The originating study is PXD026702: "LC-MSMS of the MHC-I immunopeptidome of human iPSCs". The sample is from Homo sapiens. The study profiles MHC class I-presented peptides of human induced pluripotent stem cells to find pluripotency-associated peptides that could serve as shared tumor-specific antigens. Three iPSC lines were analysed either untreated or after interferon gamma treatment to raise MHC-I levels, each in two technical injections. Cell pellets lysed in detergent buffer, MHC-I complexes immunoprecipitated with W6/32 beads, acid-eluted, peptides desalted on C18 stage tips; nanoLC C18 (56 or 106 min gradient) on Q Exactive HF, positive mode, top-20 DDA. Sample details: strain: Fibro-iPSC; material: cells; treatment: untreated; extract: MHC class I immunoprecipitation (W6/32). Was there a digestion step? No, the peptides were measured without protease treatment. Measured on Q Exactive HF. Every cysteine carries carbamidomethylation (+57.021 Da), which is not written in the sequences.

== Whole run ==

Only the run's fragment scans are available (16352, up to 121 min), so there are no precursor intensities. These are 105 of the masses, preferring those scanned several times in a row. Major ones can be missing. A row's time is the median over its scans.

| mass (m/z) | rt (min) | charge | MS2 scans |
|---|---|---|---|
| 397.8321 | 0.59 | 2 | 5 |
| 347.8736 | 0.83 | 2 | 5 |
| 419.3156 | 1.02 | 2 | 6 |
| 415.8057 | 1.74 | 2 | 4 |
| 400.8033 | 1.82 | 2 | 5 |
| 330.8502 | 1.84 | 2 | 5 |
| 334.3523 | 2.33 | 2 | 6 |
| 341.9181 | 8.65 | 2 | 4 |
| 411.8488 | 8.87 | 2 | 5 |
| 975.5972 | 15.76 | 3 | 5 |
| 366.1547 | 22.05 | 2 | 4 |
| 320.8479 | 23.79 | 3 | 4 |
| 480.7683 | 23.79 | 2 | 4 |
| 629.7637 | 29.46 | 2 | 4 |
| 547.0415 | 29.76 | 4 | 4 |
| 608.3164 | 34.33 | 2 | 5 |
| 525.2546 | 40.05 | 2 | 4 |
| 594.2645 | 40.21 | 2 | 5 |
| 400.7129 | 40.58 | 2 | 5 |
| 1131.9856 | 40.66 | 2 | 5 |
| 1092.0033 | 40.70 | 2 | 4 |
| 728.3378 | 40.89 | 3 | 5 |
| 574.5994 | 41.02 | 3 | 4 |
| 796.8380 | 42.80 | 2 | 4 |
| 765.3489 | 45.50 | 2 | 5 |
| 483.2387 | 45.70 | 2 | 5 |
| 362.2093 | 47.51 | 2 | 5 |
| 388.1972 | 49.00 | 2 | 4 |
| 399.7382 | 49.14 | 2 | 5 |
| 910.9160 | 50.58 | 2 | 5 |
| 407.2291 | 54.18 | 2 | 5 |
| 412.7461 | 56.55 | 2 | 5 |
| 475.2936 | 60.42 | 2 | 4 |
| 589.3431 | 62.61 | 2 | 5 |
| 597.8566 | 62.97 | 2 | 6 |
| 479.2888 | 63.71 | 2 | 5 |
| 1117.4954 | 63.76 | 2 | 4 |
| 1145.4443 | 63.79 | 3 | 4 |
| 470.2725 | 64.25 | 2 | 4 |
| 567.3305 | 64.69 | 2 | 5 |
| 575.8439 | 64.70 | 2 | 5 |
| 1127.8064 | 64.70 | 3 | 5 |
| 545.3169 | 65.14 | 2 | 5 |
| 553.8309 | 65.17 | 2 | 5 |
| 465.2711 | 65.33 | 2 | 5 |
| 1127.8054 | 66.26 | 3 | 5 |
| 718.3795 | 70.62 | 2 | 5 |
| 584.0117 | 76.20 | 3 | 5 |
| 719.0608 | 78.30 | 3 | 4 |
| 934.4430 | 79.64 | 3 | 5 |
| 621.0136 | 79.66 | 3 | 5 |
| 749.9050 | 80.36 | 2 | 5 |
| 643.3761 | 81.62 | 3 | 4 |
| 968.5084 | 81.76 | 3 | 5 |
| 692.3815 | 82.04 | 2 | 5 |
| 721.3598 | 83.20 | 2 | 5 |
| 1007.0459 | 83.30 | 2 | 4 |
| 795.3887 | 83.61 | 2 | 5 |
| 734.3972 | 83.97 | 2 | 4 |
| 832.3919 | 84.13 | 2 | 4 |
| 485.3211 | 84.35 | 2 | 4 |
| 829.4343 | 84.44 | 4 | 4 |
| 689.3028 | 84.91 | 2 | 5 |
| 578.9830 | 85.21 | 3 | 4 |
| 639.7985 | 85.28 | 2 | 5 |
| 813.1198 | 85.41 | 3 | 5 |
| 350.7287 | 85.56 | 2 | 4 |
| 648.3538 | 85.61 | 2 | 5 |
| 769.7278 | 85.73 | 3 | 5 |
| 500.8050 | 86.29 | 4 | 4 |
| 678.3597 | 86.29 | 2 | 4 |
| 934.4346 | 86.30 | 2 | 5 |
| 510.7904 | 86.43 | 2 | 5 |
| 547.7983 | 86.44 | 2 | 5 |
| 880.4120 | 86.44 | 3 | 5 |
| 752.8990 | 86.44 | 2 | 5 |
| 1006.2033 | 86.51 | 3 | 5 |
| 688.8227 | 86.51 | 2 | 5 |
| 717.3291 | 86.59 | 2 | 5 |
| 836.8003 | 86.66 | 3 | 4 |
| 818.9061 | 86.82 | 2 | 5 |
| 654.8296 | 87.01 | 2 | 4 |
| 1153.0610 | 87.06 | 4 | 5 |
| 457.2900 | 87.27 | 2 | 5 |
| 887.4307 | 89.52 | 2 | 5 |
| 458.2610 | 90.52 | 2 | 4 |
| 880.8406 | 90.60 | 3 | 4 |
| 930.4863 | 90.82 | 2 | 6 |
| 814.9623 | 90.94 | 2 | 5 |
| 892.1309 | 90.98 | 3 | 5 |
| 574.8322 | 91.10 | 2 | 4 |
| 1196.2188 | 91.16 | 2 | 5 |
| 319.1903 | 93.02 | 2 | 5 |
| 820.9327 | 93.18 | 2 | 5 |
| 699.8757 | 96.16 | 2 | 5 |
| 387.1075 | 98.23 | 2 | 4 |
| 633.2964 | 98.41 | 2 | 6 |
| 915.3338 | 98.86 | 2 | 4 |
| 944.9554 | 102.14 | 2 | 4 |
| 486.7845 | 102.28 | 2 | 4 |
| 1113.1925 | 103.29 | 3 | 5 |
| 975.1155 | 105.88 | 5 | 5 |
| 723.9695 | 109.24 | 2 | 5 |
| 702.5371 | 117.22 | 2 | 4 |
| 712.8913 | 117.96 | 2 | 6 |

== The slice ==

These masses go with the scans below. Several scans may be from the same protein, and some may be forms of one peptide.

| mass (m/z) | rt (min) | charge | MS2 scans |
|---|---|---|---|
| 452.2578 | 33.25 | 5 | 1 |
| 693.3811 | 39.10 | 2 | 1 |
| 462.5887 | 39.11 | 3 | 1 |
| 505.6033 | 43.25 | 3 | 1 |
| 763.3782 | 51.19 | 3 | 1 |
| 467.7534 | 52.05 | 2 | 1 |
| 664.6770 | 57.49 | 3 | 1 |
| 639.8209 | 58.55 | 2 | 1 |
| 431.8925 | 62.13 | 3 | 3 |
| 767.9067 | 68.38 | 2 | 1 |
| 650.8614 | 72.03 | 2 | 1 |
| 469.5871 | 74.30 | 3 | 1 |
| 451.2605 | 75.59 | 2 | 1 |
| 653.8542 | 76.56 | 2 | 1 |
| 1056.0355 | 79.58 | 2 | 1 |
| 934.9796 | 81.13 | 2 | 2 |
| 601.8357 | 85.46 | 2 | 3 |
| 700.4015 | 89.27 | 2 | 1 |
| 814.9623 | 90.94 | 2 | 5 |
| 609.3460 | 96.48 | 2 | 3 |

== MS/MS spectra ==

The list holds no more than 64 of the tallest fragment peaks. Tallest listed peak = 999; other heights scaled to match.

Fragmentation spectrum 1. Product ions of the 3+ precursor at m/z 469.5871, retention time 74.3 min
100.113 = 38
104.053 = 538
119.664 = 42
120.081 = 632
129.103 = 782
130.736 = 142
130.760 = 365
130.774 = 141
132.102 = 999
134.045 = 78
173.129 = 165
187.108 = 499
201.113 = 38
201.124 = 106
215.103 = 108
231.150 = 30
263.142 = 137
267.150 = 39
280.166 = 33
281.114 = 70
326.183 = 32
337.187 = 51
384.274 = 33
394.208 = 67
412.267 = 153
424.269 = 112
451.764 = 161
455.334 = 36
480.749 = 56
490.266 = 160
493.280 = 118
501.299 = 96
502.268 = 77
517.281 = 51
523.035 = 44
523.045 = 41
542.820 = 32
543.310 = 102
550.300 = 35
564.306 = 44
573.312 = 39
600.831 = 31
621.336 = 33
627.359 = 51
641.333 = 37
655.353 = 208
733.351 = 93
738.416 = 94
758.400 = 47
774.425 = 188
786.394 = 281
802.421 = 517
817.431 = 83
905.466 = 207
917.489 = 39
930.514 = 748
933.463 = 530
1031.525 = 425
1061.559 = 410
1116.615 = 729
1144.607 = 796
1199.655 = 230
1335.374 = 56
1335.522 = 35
Ions assigned: 132.102 is y1 +L | 263.142 is y2 +M | 917.489 is y9 | 215.103 is b2 +DV | 490.266 is b4 +KF | 733.351 is b7 +GAD | 480.749 is b9 2+ +AR | 1031.525 is b10 +A | 1144.607 is b11 +L | 187.108 is a2 | 1116.615 is a11 | 412.267 is int. ARAL | 104.053 is immonium M | 120.081 is immonium F
Top hit: DVKFGADARALML
Posterior probability: 98%

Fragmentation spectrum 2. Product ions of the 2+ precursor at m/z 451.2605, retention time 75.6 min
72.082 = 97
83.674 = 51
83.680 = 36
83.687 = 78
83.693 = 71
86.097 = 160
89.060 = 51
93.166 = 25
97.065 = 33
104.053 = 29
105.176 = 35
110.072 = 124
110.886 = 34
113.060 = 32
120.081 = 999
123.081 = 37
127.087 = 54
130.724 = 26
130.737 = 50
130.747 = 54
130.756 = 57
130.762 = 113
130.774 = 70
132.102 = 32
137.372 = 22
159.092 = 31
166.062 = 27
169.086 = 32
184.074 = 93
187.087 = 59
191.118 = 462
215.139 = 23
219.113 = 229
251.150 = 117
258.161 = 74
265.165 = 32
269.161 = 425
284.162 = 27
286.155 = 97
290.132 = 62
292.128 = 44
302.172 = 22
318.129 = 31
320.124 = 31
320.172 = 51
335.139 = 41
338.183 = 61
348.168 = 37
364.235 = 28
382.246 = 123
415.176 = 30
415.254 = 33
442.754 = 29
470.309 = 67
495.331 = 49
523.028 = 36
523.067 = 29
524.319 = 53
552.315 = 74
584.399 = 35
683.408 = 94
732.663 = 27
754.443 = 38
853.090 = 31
Ions assigned: 132.102 is y1 +L | 269.161 is y2 +H | 382.246 is y3 +L | 495.331 is y4 +I | 683.408 is y6 +ST | 754.443 is y7 +A | 219.113 is b2 +FA | 251.150 is y2-H2O | 364.235 is y3-H2O | 191.118 is a2 | 442.754 is precursor-NH3 2+ | 215.139 is int. TI | 284.162 is int. STI-H2O | 302.172 is int. STI | 415.254 is int. STIL | 86.097 is immonium L/I | 110.072 is immonium H | 120.081 is immonium F
Top hit: FASTILHL
Posterior probability: 99%

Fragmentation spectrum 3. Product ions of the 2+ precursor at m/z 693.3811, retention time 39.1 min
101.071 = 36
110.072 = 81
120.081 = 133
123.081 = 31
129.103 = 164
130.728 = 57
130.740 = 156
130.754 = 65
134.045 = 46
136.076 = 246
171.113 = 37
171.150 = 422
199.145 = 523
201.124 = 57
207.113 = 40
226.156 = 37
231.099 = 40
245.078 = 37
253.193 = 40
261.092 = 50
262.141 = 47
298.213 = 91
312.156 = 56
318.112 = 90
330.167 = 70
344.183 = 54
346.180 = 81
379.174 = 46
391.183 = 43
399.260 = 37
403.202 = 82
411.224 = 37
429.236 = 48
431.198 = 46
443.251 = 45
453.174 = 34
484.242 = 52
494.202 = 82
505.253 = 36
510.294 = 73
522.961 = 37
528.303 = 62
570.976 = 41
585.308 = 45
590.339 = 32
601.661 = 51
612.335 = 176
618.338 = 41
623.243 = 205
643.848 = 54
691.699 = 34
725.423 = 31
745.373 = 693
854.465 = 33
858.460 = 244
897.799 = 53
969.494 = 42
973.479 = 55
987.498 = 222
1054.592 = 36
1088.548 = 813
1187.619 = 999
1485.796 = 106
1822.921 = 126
Ions assigned: 134.045 is y1 +D | 262.141 is y2 +K | 391.183 is y3 +E | 745.373 is y6 +PKE | 858.460 is y7 +I | 987.498 is y8 +E | 1088.548 is y9 +T | 1187.619 is y10 +V | 643.848 is y11 2+ +V | 199.145 is b2 +VV | 298.213 is b3 +V | 399.260 is b4 +T | 528.303 is b5 +E | 969.494 is y8-H2O | 585.308 is y10-H2O 2+ | 510.294 is b5-H2O | 171.150 is a2 | 201.124 is int. VT | 226.156 is int. PK | 231.099 is int. TE | 312.156 is int. VTE-H2O | 330.167 is int. VTE | 344.183 is int. TEI | 429.236 is int. VVTE | 443.251 is int. VTEI | 484.242 is int. PKEE | 612.335 is int. PKEEK
Top hit: VVVTEIPKEEKD
Posterior probability: 99%

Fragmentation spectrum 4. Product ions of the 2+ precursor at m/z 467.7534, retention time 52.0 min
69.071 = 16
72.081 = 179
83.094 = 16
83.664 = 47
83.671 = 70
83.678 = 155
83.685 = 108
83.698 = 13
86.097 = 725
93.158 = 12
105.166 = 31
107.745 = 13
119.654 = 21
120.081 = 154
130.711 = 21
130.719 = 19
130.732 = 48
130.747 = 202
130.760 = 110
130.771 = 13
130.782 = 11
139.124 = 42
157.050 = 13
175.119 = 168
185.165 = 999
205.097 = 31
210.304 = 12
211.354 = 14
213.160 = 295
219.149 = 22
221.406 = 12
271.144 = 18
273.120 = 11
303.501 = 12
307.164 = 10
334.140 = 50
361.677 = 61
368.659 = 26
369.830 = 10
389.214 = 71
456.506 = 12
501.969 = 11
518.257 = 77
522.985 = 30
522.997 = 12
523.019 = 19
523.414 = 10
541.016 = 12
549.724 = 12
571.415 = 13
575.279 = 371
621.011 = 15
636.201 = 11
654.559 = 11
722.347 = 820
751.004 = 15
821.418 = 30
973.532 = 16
Ions assigned: 175.119 is y1 +R | 389.214 is y3 +VD | 518.257 is y4 +E | 575.279 is y5 +G | 722.347 is y6 +F | 361.677 is y6 2+ | 821.418 is y7 +V | 213.160 is b2 +IV | 273.120 is y2-NH3 | 185.165 is a2 | 205.097 is int. FG | 334.140 is int. FGE | 72.081 is immonium V | 86.097 is immonium L/I | 120.081 is immonium F
Top hit: IVFGEVDR
Posterior probability: 99%

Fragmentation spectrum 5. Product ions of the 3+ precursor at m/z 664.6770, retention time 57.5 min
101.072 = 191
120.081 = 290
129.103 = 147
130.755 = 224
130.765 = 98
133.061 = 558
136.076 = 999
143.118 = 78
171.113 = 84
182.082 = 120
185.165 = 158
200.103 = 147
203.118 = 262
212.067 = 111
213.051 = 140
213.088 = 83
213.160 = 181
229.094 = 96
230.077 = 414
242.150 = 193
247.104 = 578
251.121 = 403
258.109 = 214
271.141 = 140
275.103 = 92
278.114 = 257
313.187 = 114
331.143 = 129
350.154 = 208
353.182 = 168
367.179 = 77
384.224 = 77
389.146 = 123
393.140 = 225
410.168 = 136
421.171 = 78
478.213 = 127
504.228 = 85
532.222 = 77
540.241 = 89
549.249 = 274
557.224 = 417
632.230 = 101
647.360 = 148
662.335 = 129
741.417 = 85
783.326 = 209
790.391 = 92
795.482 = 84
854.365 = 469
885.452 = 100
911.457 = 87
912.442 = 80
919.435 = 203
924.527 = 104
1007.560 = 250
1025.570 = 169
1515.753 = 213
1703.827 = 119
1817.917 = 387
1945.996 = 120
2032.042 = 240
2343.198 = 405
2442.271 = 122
Ions assigned: 540.241 is y4 | 783.326 is y6 +NE | 854.365 is y7 +A | 911.457 is y17 2+ | 171.113 is b2 +VA | 795.482 is b9 | 924.527 is b10 +E | 1025.570 is b11 +T | 1817.917 is b18 | 1007.560 is b11-H2O | 143.118 is a2 | 242.150 is int. AVA | 136.076 is immonium Y
Top hit: VAVARAGGIETIANEYSDR
Posterior probability: 99%

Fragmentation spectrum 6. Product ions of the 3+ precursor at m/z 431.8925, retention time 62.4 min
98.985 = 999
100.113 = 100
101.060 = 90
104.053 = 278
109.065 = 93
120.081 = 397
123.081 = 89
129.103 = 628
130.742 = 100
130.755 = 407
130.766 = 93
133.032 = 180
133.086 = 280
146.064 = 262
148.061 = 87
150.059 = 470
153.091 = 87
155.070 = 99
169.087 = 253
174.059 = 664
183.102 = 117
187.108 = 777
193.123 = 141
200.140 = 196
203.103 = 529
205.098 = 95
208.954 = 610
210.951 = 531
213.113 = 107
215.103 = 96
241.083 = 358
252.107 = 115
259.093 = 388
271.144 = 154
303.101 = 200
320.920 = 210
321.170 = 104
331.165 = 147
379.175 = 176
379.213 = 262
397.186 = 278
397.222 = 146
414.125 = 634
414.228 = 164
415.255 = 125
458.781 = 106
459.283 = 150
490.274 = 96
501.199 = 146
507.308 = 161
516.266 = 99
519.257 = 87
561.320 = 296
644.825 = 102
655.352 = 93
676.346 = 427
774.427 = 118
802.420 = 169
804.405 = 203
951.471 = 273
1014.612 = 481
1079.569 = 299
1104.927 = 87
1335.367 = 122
Compared with scan 1, this peptide measures about 113.08 Da lighter. The peaks in common include scan 1's b2. Moved by the same mass: that scan's y2 to 150.059 (y1 here), y9 to 804.405 (y8 here).
Ions assigned: 150.059 is y1 +M | 561.320 is y5 | 676.346 is y6 +D | 804.405 is y8 +GA | 951.471 is y9 +F | 1079.569 is y10 +K | 215.103 is b2 +DV | 516.266 is b10 2+ | 187.108 is a2 | 104.053 is immonium M | 120.081 is immonium F
Top hit: DVKFGADARALM
Posterior probability: 99%

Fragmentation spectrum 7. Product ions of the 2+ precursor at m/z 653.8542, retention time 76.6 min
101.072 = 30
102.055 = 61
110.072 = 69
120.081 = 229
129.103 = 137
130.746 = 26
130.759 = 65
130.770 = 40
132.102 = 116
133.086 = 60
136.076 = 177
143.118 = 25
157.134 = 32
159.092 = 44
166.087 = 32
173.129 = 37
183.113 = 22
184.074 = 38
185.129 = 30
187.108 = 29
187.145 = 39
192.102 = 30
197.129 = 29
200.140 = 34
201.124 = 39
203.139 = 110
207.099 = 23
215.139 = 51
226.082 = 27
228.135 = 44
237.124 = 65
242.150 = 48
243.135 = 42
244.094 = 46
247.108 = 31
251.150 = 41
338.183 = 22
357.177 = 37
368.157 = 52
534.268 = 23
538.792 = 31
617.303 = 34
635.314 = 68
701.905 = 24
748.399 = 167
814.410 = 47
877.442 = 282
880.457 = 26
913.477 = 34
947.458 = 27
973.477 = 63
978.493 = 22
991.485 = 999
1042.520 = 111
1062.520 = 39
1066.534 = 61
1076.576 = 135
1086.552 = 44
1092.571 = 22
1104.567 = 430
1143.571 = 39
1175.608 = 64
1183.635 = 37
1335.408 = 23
Ions assigned: 132.102 is y1 +L | 203.139 is y2 +A | 534.268 is b4 | 635.314 is b5 +T | 748.399 is b6 +L | 877.442 is b7 +E | 991.485 is b8 +N | 1104.567 is b9 +L | 1175.608 is b10 +A | 185.129 is y2-H2O | 617.303 is b5-H2O | 973.477 is b8-H2O | 1086.552 is b9-H2O | 1076.576 is a9 | 173.129 is int. VT-CO | 183.113 is int. VT-H2O | 187.145 is int. TL-CO | 197.129 is int. TL-H2O | 200.140 is int. NL-CO | 201.124 is int. VT | 215.139 is int. TL | 226.082 is int. EN-H2O | 228.135 is int. NL | 243.135 is int. LE | 244.094 is int. EN | 357.177 is int. LEN | 102.055 is immonium E | 136.076 is immonium Y
Top hit: YRDVTLENLAL
Posterior probability: 99%

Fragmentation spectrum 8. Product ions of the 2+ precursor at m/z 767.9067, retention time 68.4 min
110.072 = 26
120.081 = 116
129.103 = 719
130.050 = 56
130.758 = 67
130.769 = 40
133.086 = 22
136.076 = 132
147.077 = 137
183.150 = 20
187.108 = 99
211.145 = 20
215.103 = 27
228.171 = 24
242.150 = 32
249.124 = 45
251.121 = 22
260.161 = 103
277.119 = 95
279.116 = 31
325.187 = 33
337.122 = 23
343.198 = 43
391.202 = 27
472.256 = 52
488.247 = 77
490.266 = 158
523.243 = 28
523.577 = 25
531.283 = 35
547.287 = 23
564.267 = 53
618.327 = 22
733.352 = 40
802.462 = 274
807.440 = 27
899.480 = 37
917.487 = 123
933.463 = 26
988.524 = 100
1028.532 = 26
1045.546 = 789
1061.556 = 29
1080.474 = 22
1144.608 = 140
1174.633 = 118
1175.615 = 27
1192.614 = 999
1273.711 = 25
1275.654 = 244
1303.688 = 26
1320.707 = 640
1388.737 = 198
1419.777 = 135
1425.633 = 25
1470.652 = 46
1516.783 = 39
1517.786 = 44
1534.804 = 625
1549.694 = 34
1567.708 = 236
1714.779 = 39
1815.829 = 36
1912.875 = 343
Compared with scan 1, the neutral mass is about 128.06 Da heavier. The peaks in common include scan 1's b2, b4, b7 and b11. Shifted by that mass: scan 1's y1 to 260.161 (y2 here), y2 to 391.202 (y3 here), y9 to 1045.546 (y10 here).
Ions assigned: 147.077 is y1 +Q | 260.161 is y2 +L | 391.202 is y3 +M | 802.462 is y7 | 917.487 is y8 +D | 988.524 is y9 +A | 1045.546 is y10 +G | 1192.614 is y11 +F | 1320.707 is y12 +K | 1419.777 is y13 +V | 215.103 is b2 +DV | 343.198 is b3 +K | 490.266 is b4 +F | 547.287 is b5 +G | 618.327 is b6 +A | 733.352 is b7 +D | 1144.608 is b11 | 1275.654 is b12 +M | 1388.737 is b13 +L | 130.050 is y1-NH3 | 242.150 is y2-H2O | 899.480 is y8-H2O | 1303.688 is y12-NH3 | 325.187 is b3-H2O | 472.256 is b4-H2O | 187.108 is a2 | 1534.804 is precursor | 228.171 is int. VK | 120.081 is immonium F
Top hit: DVKFGADARALMLQ
Posterior probability: 99%

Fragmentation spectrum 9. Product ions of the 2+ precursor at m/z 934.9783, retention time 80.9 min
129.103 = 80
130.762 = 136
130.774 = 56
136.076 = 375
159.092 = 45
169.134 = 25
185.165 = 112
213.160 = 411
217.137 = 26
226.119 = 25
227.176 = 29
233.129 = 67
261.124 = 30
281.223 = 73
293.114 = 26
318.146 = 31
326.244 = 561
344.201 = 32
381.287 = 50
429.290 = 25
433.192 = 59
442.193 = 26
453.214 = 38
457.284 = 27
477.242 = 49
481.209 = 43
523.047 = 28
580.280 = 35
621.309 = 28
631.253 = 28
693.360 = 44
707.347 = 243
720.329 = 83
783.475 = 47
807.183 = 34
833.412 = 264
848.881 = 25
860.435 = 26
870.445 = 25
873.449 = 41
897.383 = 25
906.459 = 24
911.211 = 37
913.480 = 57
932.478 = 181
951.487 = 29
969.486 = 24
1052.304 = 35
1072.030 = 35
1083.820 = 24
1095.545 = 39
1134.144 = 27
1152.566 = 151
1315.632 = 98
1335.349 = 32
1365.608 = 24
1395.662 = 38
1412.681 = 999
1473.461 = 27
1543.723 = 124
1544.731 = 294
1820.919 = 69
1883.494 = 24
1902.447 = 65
Ions assigned: 477.242 is y4 | 720.329 is y6 +NE | 833.412 is y7 +L | 932.478 is y8 +V | 1095.545 is y9 +Y | 1152.566 is y10 +G | 1315.632 is y11 +Y | 1412.681 is y12 +P | 1543.723 is y13 +M | 213.160 is b2 +VL | 326.244 is b3 +L | 457.284 is b4 +M | 1395.662 is y12-NH3 | 185.165 is a2 | 429.290 is a4 | 227.176 is int. LL | 233.129 is int. PY-CO | 261.124 is int. PY | 318.146 is int. PYG | 481.209 is int. PYGY | 580.280 is int. PYGYV | 693.360 is int. PYGYVL | 136.076 is immonium Y
Top hit: VLLMPYGYVLNESQSR
Posterior probability: 90%

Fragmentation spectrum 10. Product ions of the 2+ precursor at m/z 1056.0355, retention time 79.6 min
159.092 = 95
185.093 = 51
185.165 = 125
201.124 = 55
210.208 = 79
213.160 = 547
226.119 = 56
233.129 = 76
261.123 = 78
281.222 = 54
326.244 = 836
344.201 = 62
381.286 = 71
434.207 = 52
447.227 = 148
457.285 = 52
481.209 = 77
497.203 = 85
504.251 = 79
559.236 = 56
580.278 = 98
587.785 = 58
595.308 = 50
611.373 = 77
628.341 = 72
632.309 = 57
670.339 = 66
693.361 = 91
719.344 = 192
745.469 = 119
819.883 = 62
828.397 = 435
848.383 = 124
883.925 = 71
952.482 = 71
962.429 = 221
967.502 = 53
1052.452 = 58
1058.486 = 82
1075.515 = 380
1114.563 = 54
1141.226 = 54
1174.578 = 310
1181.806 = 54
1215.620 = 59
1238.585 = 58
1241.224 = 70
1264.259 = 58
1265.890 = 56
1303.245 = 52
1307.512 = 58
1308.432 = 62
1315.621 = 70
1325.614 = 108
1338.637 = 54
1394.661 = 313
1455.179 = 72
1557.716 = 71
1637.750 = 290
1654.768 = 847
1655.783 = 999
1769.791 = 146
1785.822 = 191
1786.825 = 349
Against scan 9, the neutral mass is about 242.11 Da heavier. Shared peaks include scan 9's b2, b3 and b4. Moved by the same mass: that scan's y4 to 719.344 (y6 here), y6 to 962.429 (y8 here), y7 to 1075.515 (y9 here), y8 to 1174.578 (y10 here), y10 to 1394.661 (y12 here).
Ions assigned: 261.123 is y2 +QN | 504.251 is y4 +SR | 632.309 is y5 +Q | 719.344 is y6 +S | 848.383 is y7 +E | 962.429 is y8 +N | 1075.515 is y9 +L | 1174.578 is y10 +V | 587.785 is y10 2+ | 1394.661 is y12 +GY | 1557.716 is y13 +Y | 1654.768 is y14 +P | 1785.822 is y15 +M | 213.160 is b2 +VL | 326.244 is b3 +L | 457.285 is b4 +M | 1058.486 is y9-NH3 | 1637.750 is y14-NH3 | 185.165 is a2 | 481.209 is int. PYGY | 580.278 is int. PYGYV | 693.361 is int. PYGYVL | 1655.783 is y14 isotope | 1786.825 is y15 isotope
Top hit: VLLMPYGYVLNESQSRQN
Posterior probability: 99%

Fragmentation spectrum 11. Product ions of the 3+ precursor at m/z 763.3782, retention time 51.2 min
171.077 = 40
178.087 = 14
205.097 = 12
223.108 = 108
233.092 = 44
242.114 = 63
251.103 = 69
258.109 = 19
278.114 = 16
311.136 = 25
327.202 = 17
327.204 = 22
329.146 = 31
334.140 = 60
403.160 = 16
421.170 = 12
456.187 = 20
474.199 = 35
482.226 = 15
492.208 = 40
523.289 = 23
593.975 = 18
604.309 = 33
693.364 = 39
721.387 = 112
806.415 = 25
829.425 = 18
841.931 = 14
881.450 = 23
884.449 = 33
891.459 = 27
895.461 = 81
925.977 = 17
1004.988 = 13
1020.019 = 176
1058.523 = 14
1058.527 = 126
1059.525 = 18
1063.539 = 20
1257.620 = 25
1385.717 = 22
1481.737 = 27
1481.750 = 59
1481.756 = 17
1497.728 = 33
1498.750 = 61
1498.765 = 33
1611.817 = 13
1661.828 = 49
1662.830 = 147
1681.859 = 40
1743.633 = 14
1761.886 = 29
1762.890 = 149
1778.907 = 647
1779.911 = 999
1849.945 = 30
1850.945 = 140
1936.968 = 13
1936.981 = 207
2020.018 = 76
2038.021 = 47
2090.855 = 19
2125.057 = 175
Ions assigned: 523.289 is y4 | 721.387 is y6 +PT | 884.449 is y7 +Y | 1497.728 is y13 | 1681.859 is y15 +AI | 1778.907 is y16 +P | 1849.945 is y17 +A | 1936.981 is y18 +S | 2038.021 is y19 +T | 2125.057 is y20 +S | 251.103 is b2 +YS | 1761.886 is y16-NH3 | 881.450 is y16-NH3 2+ | 2020.018 is y19-H2O | 233.092 is b2-H2O | 334.140 is b3-H2O | 421.170 is b4-H2O | 492.208 is b5-H2O | 1257.620 is b13-H2O | 223.108 is a2 | 242.114 is int. GPS | 278.114 is int. NY | 327.202 is int. PTK | 604.309 is int. PTKNY | 1779.911 is y16 isotope
Top hit: YSTSAPAISRGPSEYPTKNYV
Posterior probability: 99%

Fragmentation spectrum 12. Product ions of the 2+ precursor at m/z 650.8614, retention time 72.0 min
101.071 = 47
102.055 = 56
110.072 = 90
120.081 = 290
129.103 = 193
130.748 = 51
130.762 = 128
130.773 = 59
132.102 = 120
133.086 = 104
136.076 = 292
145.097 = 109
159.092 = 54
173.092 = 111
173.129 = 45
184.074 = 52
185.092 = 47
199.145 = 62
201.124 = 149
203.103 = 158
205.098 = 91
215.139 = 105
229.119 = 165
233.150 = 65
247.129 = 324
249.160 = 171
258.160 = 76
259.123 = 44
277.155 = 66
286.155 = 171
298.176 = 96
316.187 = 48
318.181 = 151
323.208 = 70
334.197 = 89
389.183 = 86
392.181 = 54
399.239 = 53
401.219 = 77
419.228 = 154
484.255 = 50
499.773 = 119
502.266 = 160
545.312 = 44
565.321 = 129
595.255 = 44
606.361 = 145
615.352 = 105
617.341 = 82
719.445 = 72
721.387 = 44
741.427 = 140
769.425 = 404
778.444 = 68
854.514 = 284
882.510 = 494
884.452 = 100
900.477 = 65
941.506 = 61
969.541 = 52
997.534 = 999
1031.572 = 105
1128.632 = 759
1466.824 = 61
Ions assigned: 132.102 is y1 +L | 247.129 is y2 +D | 1031.572 is y9 | 1128.632 is y10 +P | 615.352 is y11 2+ +T | 173.092 is b2 +AT | 778.444 is b8 | 941.506 is b9 +Y | 229.119 is y2-H2O | 145.097 is a2 | 323.208 is int. PPK | 392.181 is int. YLD | 606.361 is int. PPKSPV | 136.076 is immonium Y
Top hit: ATPPKSPVYLDL
Posterior probability: 99%

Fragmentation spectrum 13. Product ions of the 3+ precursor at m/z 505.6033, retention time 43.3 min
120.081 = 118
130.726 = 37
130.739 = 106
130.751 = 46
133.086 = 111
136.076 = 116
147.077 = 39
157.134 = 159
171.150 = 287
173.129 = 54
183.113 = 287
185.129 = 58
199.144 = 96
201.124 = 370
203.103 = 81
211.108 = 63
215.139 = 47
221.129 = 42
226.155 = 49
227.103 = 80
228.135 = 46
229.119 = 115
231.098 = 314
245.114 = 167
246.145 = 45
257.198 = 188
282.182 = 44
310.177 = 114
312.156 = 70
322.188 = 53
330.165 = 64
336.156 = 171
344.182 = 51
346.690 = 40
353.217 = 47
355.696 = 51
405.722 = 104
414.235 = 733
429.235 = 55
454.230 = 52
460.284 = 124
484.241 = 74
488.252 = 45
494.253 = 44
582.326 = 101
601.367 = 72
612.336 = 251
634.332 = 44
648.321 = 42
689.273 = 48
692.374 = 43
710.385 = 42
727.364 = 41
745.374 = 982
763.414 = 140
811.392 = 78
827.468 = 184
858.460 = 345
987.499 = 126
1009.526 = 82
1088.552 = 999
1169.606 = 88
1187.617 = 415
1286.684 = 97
Against scan 3, this peptide measures about 129.04 Da heavier. Recurring here: scan 3's y6, y7, y8, y9 and y10.
Ions assigned: 648.321 is y5 | 745.374 is y6 +P | 858.460 is y7 +I | 987.499 is y8 +E | 494.253 is y8 2+ | 1088.552 is y9 +T | 1187.617 is y10 +V | 1286.684 is y11 +V | 229.119 is b2 +EV | 245.114 is y2-NH3 | 727.364 is y6-H2O | 1169.606 is y10-H2O | 211.108 is b2-H2O | 310.177 is b3-H2O | 201.124 is a2 | 171.150 is int. VV-CO | 199.144 is int. VV | 203.103 is int. TE-CO | 226.155 is int. PK | 231.098 is int. TE | 312.156 is int. VTE-H2O | 330.165 is int. VTE | 344.182 is int. TEI | 429.235 is int. VVTE | 484.241 is int. PKEE | 612.336 is int. PKEEK
Top hit: EVVVTEIPKEEKD
Posterior probability: 99%

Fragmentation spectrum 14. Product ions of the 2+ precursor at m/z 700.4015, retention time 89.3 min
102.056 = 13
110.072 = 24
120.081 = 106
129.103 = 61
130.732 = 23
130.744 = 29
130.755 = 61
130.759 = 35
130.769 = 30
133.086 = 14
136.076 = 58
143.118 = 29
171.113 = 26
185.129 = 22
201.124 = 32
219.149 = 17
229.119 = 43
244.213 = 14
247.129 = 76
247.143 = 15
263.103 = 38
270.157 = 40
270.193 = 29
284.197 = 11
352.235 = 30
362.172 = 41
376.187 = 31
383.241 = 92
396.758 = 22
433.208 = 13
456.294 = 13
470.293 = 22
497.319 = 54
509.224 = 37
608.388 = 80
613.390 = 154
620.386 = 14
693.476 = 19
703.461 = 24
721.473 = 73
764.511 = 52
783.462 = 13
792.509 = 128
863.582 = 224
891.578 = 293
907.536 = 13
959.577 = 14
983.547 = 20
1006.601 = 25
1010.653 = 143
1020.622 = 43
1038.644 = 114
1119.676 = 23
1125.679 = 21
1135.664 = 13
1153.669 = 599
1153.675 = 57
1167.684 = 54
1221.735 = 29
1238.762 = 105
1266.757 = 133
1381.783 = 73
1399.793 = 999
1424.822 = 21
Ions assigned: 247.129 is y2 +LD | 509.224 is y4 +FD | 270.157 is b2 +[Acetyl]-AR | 383.241 is b3 +L | 608.388 is b5 +PK | 721.473 is b6 +L | 792.509 is b7 +A | 396.758 is b7 2+ | 891.578 is b8 +V | 1038.644 is b9 +F | 1153.675 is b10 +D | 1266.757 is b11 +L | 229.119 is y2-H2O | 703.461 is b6-H2O | 352.235 is b6-H2O 2+ | 1135.664 is b10-H2O | 693.476 is a6 | 764.511 is a7 | 863.582 is a8 | 1010.653 is a9 | 1125.679 is a10 | 1238.762 is a11 | 1399.793 is precursor | 284.197 is int. LAV | 362.172 is int. VFD | 376.187 is int. FDL | 433.208 is int. AVFD | 120.081 is immonium F
Top hit: [Acetyl]-ARLPKLAVFDLD
Posterior probability: 99%

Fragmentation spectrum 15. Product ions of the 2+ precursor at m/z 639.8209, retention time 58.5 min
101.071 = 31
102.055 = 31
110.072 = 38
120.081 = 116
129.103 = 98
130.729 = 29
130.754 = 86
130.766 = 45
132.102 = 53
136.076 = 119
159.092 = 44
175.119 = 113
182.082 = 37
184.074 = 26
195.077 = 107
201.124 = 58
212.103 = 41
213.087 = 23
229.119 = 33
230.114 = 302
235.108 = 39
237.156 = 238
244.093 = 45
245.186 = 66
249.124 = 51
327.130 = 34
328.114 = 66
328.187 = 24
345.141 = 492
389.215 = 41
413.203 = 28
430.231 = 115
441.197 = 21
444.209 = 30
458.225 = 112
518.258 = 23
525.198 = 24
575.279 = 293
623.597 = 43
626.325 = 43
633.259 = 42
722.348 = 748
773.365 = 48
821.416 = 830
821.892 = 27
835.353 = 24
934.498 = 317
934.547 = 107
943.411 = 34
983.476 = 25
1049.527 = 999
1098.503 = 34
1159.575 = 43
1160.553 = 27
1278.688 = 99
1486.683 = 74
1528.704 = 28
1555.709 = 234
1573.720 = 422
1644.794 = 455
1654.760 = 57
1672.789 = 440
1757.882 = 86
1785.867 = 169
Relative to scan 4, the neutral mass is about 344.14 Da heavier. The peaks in common include scan 4's y1, y3, y4, y5, y6 and y7.
Ions assigned: 175.119 is y1 +R | 389.215 is y3 +VD | 518.258 is y4 +E | 575.279 is y5 +G | 722.348 is y6 +F | 821.416 is y7 +V | 934.498 is y8 +I | 1049.527 is y9 +D | 230.114 is b2 +TQ | 345.141 is b3 +D | 458.225 is b4 +I | 1159.575 is y10-H2O | 1160.553 is y10-NH3 | 212.103 is b2-H2O | 213.087 is b2-NH3 | 327.130 is b3-H2O | 328.114 is b3-NH3 | 441.197 is b4-NH3 | 430.231 is a4 | 201.124 is int. DI-CO | 229.119 is int. DI | 244.093 is int. QD | 328.187 is int. DIV | 101.071 is immonium Q | 102.055 is immonium E | 120.081 is immonium F
Top hit: TQDIVFGEVDR
Posterior probability: 99%

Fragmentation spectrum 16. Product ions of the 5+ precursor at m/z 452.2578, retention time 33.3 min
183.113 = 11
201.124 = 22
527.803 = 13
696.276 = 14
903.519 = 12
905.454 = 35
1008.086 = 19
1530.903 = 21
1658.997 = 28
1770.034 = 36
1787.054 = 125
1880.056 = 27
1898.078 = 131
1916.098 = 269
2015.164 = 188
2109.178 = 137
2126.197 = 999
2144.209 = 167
Ions assigned: 1530.903 is y11 | 1658.997 is y12 +K | 1787.054 is y13 +Q | 1916.098 is y14 +E | 2015.164 is y15 +V | 1008.086 is y15 2+ | 2144.209 is y16 +E | 1770.034 is y13-NH3 | 1898.078 is y14-H2O | 2126.197 is y16-H2O
Top hit: [Acetyl]-AEVEQKKKRTFRKFTYR
Posterior probability: 90%

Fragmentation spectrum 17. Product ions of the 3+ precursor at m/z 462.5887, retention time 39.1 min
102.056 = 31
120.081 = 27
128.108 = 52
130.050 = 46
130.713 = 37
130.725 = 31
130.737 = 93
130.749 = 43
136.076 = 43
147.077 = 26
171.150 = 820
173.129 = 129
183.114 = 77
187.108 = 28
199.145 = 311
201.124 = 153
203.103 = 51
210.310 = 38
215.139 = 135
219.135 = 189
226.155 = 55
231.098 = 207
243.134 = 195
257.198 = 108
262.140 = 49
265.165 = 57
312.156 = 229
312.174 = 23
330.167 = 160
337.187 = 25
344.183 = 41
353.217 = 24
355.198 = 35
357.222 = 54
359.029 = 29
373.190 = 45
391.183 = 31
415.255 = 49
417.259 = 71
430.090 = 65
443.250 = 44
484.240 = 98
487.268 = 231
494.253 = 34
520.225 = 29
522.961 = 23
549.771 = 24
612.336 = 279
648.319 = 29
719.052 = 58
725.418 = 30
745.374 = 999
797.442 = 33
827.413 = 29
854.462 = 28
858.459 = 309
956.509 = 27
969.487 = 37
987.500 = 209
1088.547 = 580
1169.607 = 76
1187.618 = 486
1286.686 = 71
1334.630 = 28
The same neutral mass as scan 3, in a different charge state and at about the same time. Recurring here: that scan's b2, y2, y3, y6, y7, y8, y9 and y10.
Ions assigned: 262.140 is y2 +KD | 391.183 is y3 +E | 520.225 is y4 +E | 648.319 is y5 +K | 745.374 is y6 +P | 373.190 is y6 2+ | 858.459 is y7 +I | 987.500 is y8 +E | 494.253 is y8 2+ | 1088.547 is y9 +T | 1187.618 is y10 +V | 1286.686 is y11 +V | 199.145 is b2 +VV | 969.487 is y8-H2O | 1169.607 is y10-H2O | 171.150 is a2 | 173.129 is int. VT-CO | 183.114 is int. VT-H2O | 201.124 is int. VT | 203.103 is int. TE-CO | 215.139 is int. EI-CO | 226.155 is int. PK | 231.098 is int. TE | 243.134 is int. EI | 312.156 is int. VTE-H2O | 330.167 is int. VTE | 337.187 is int. PKE-H2O | 344.183 is int. TEI | 355.198 is int. PKE | 443.250 is int. VTEI | 484.240 is int. PKEE | 612.336 is int. PKEEK | 102.056 is immonium E
Top hit: VVVTEIPKEEKD
Posterior probability: 99%

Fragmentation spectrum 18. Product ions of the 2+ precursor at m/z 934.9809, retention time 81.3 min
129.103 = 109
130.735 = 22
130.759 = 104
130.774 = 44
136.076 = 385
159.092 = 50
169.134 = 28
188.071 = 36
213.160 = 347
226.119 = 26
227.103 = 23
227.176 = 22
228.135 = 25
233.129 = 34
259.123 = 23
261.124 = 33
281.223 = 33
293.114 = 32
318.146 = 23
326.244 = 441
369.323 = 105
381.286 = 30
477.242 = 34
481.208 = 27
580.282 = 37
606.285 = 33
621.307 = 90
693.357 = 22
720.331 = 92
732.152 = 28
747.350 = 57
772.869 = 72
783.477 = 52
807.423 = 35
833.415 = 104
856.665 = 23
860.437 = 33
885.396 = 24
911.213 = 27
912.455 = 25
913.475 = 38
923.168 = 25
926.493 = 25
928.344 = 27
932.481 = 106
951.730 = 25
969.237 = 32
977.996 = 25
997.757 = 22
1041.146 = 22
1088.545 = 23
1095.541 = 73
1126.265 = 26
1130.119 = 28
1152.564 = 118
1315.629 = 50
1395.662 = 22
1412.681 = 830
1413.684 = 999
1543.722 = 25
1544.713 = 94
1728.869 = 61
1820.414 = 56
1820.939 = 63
Same precursor as scan 9 and at about the same time. Shared peaks include scan 9's y6, y7, y8, y9, y10, y11, y12 and y13.
Ions assigned: 477.242 is y4 | 606.285 is y5 +E | 720.331 is y6 +N | 833.415 is y7 +L | 932.481 is y8 +V | 1095.541 is y9 +Y | 1152.564 is y10 +G | 1315.629 is y11 +Y | 1412.681 is y12 +P | 1543.722 is y13 +M | 213.160 is b2 +VL | 326.244 is b3 +L | 1395.662 is y12-NH3 | 227.176 is int. LL | 228.135 is int. LN | 233.129 is int. PY-CO | 261.124 is int. PY | 318.146 is int. PYG | 481.208 is int. PYGY | 693.357 is int. PYGYVL | 136.076 is immonium Y | 1413.684 is y12 isotope
Top hit: VLLMPYGYVLNESQSR
Posterior probability: 99%

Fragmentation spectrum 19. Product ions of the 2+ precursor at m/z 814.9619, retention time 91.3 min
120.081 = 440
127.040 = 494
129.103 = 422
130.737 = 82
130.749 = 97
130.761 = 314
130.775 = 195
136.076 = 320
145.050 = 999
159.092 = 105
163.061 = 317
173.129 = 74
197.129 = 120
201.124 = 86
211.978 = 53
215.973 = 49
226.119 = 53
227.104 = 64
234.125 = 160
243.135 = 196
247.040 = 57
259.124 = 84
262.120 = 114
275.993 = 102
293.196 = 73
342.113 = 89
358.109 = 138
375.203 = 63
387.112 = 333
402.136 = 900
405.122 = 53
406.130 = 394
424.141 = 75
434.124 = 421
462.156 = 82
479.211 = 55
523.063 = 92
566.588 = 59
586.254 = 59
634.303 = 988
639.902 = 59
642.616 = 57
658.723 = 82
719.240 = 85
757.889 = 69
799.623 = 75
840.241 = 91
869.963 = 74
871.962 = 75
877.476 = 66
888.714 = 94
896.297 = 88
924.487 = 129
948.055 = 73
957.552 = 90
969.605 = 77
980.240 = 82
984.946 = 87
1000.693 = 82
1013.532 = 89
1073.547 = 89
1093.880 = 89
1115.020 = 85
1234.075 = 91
Ions assigned: nothing assigned
Top hit: none found

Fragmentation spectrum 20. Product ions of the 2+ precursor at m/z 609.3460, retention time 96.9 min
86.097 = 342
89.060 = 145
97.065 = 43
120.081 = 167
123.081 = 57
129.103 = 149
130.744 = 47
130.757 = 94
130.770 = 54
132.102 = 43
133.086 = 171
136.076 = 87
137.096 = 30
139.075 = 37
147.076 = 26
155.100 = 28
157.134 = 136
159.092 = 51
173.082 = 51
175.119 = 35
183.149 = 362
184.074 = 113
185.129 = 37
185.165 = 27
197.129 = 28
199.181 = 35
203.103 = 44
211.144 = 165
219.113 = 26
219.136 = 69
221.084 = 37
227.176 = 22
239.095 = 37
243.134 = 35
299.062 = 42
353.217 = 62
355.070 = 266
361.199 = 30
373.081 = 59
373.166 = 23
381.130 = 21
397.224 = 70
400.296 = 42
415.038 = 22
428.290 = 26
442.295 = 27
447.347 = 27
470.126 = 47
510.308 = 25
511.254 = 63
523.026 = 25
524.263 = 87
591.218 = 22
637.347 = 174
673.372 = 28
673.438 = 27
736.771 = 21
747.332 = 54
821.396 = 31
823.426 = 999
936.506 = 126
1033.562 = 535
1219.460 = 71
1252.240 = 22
Ions assigned: 175.119 is y1 +R | 361.199 is y2 +W | 524.263 is y3 +Y | 637.347 is y4 +L | 823.426 is y5 +W | 936.506 is y6 +I | 1033.562 is y7 +P | 185.129 is b2 +AI | 157.134 is a2 | 183.149 is int. IP-CO | 211.144 is int. IP | 397.224 is int. PIW | 510.308 is int. IPIW | 673.372 is int. PIWLY | 86.097 is immonium L/I | 136.076 is immonium Y | 159.092 is immonium W
Top hit: AIPIWLYWR
Posterior probability: 99%

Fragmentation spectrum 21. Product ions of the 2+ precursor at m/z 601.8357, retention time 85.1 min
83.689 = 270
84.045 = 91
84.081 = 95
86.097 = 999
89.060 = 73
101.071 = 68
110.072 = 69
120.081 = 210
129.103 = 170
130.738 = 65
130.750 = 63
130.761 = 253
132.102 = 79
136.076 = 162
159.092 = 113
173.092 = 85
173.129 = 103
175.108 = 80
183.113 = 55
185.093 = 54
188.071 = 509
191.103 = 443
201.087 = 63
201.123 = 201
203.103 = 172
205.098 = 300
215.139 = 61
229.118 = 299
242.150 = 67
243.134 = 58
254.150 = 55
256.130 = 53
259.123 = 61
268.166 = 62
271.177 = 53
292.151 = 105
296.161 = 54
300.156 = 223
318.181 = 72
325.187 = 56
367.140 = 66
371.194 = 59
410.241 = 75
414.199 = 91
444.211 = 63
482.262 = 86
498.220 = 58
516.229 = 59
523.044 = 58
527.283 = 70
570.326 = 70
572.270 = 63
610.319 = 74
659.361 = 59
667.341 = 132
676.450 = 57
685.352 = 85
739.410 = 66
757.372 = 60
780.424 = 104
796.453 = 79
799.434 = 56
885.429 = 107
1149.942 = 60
Ions assigned: 191.103 is y2 +TA | 292.151 is y3 +T | 229.118 is b2 +LD | 300.156 is b3 +A | 371.194 is b4 +A | 527.283 is b6 +GV | 685.352 is b8 +AS | 173.092 is y2-H2O | 667.341 is b8-H2O | 780.424 is b9-H2O | 201.123 is a2 | 86.097 is immonium L/I
Top hit: LDAAGVASLLTTA
Posterior probability: 99%

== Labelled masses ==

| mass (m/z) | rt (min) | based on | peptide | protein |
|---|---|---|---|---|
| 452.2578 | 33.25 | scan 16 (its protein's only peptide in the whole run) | [Acetyl]-AEVEQKKKRTFRKFTYR | RPS15 (rests on one peptide) |
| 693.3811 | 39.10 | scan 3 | VVVTEIPKEEKD | HSPD1 |
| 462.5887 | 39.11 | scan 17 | VVVTEIPKEEKD | HSPD1 |
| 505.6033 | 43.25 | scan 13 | EVVVTEIPKEEKD | HSPD1 |
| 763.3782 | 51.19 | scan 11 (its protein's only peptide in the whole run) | YSTSAPAISRGPSEYPTKNYV | CLDN6 (rests on one peptide) |
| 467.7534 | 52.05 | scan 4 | IVFGEVDR | NDUFS2 |
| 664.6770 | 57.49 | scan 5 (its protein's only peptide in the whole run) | VAVARAGGIETIANEYSDR | HSPA4 (rests on one peptide) |
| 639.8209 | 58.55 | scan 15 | TQDIVFGEVDR | NDUFS2 |
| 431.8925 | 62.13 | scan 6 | DVKFGADARALM | HSPD1 |
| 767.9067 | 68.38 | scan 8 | DVKFGADARALMLQ | HSPD1 |
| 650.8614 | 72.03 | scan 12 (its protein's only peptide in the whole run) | ATPPKSPVYLDL | MAP1S (rests on one peptide) |
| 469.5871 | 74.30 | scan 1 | DVKFGADARALML | HSPD1 |
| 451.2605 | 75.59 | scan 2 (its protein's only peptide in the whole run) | FASTILHL | DAD1 (rests on one peptide) |
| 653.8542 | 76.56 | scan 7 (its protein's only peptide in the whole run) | YRDVTLENLAL | ZNF814 (or a close relative) (rests on one peptide) |
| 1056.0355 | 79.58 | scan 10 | VLLMPYGYVLNESQSRQN | ECPAS |
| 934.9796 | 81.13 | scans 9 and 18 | VLLMPYGYVLNESQSR | ECPAS |
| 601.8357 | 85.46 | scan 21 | LDAAGVASLLTTA | HSPD1 |
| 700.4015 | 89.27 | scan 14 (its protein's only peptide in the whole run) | [Acetyl]-ARLPKLAVFDLD | MDP1 (rests on one peptide) |
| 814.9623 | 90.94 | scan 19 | unknown | - |
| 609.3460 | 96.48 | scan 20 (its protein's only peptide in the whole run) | AIPIWLYWR | SSR3 (rests on one peptide) |

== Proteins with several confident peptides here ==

- Scans 1, 3, 6, 8, 13, 17 and 21: 6 peptides of 60 kDa heat shock protein, mitochondrial (HSPD1, P10809). These scans cover residues 29-42 and 530-555 of its 573 residues.
- Scans 4 and 15: 2 peptides of NADH dehydrogenase [ubiquinone] iron-sulfur protein 2, mitochondrial (NDUFS2, O75306). These scans cover residues 453-463 of its 463 residues.
- Scans 9, 10 and 18: 2 peptides of Proteasome adapter and scaffold protein ECM29 (ECPAS, Q5VYK3). These scans cover residues 180-197 of its 1845 residues.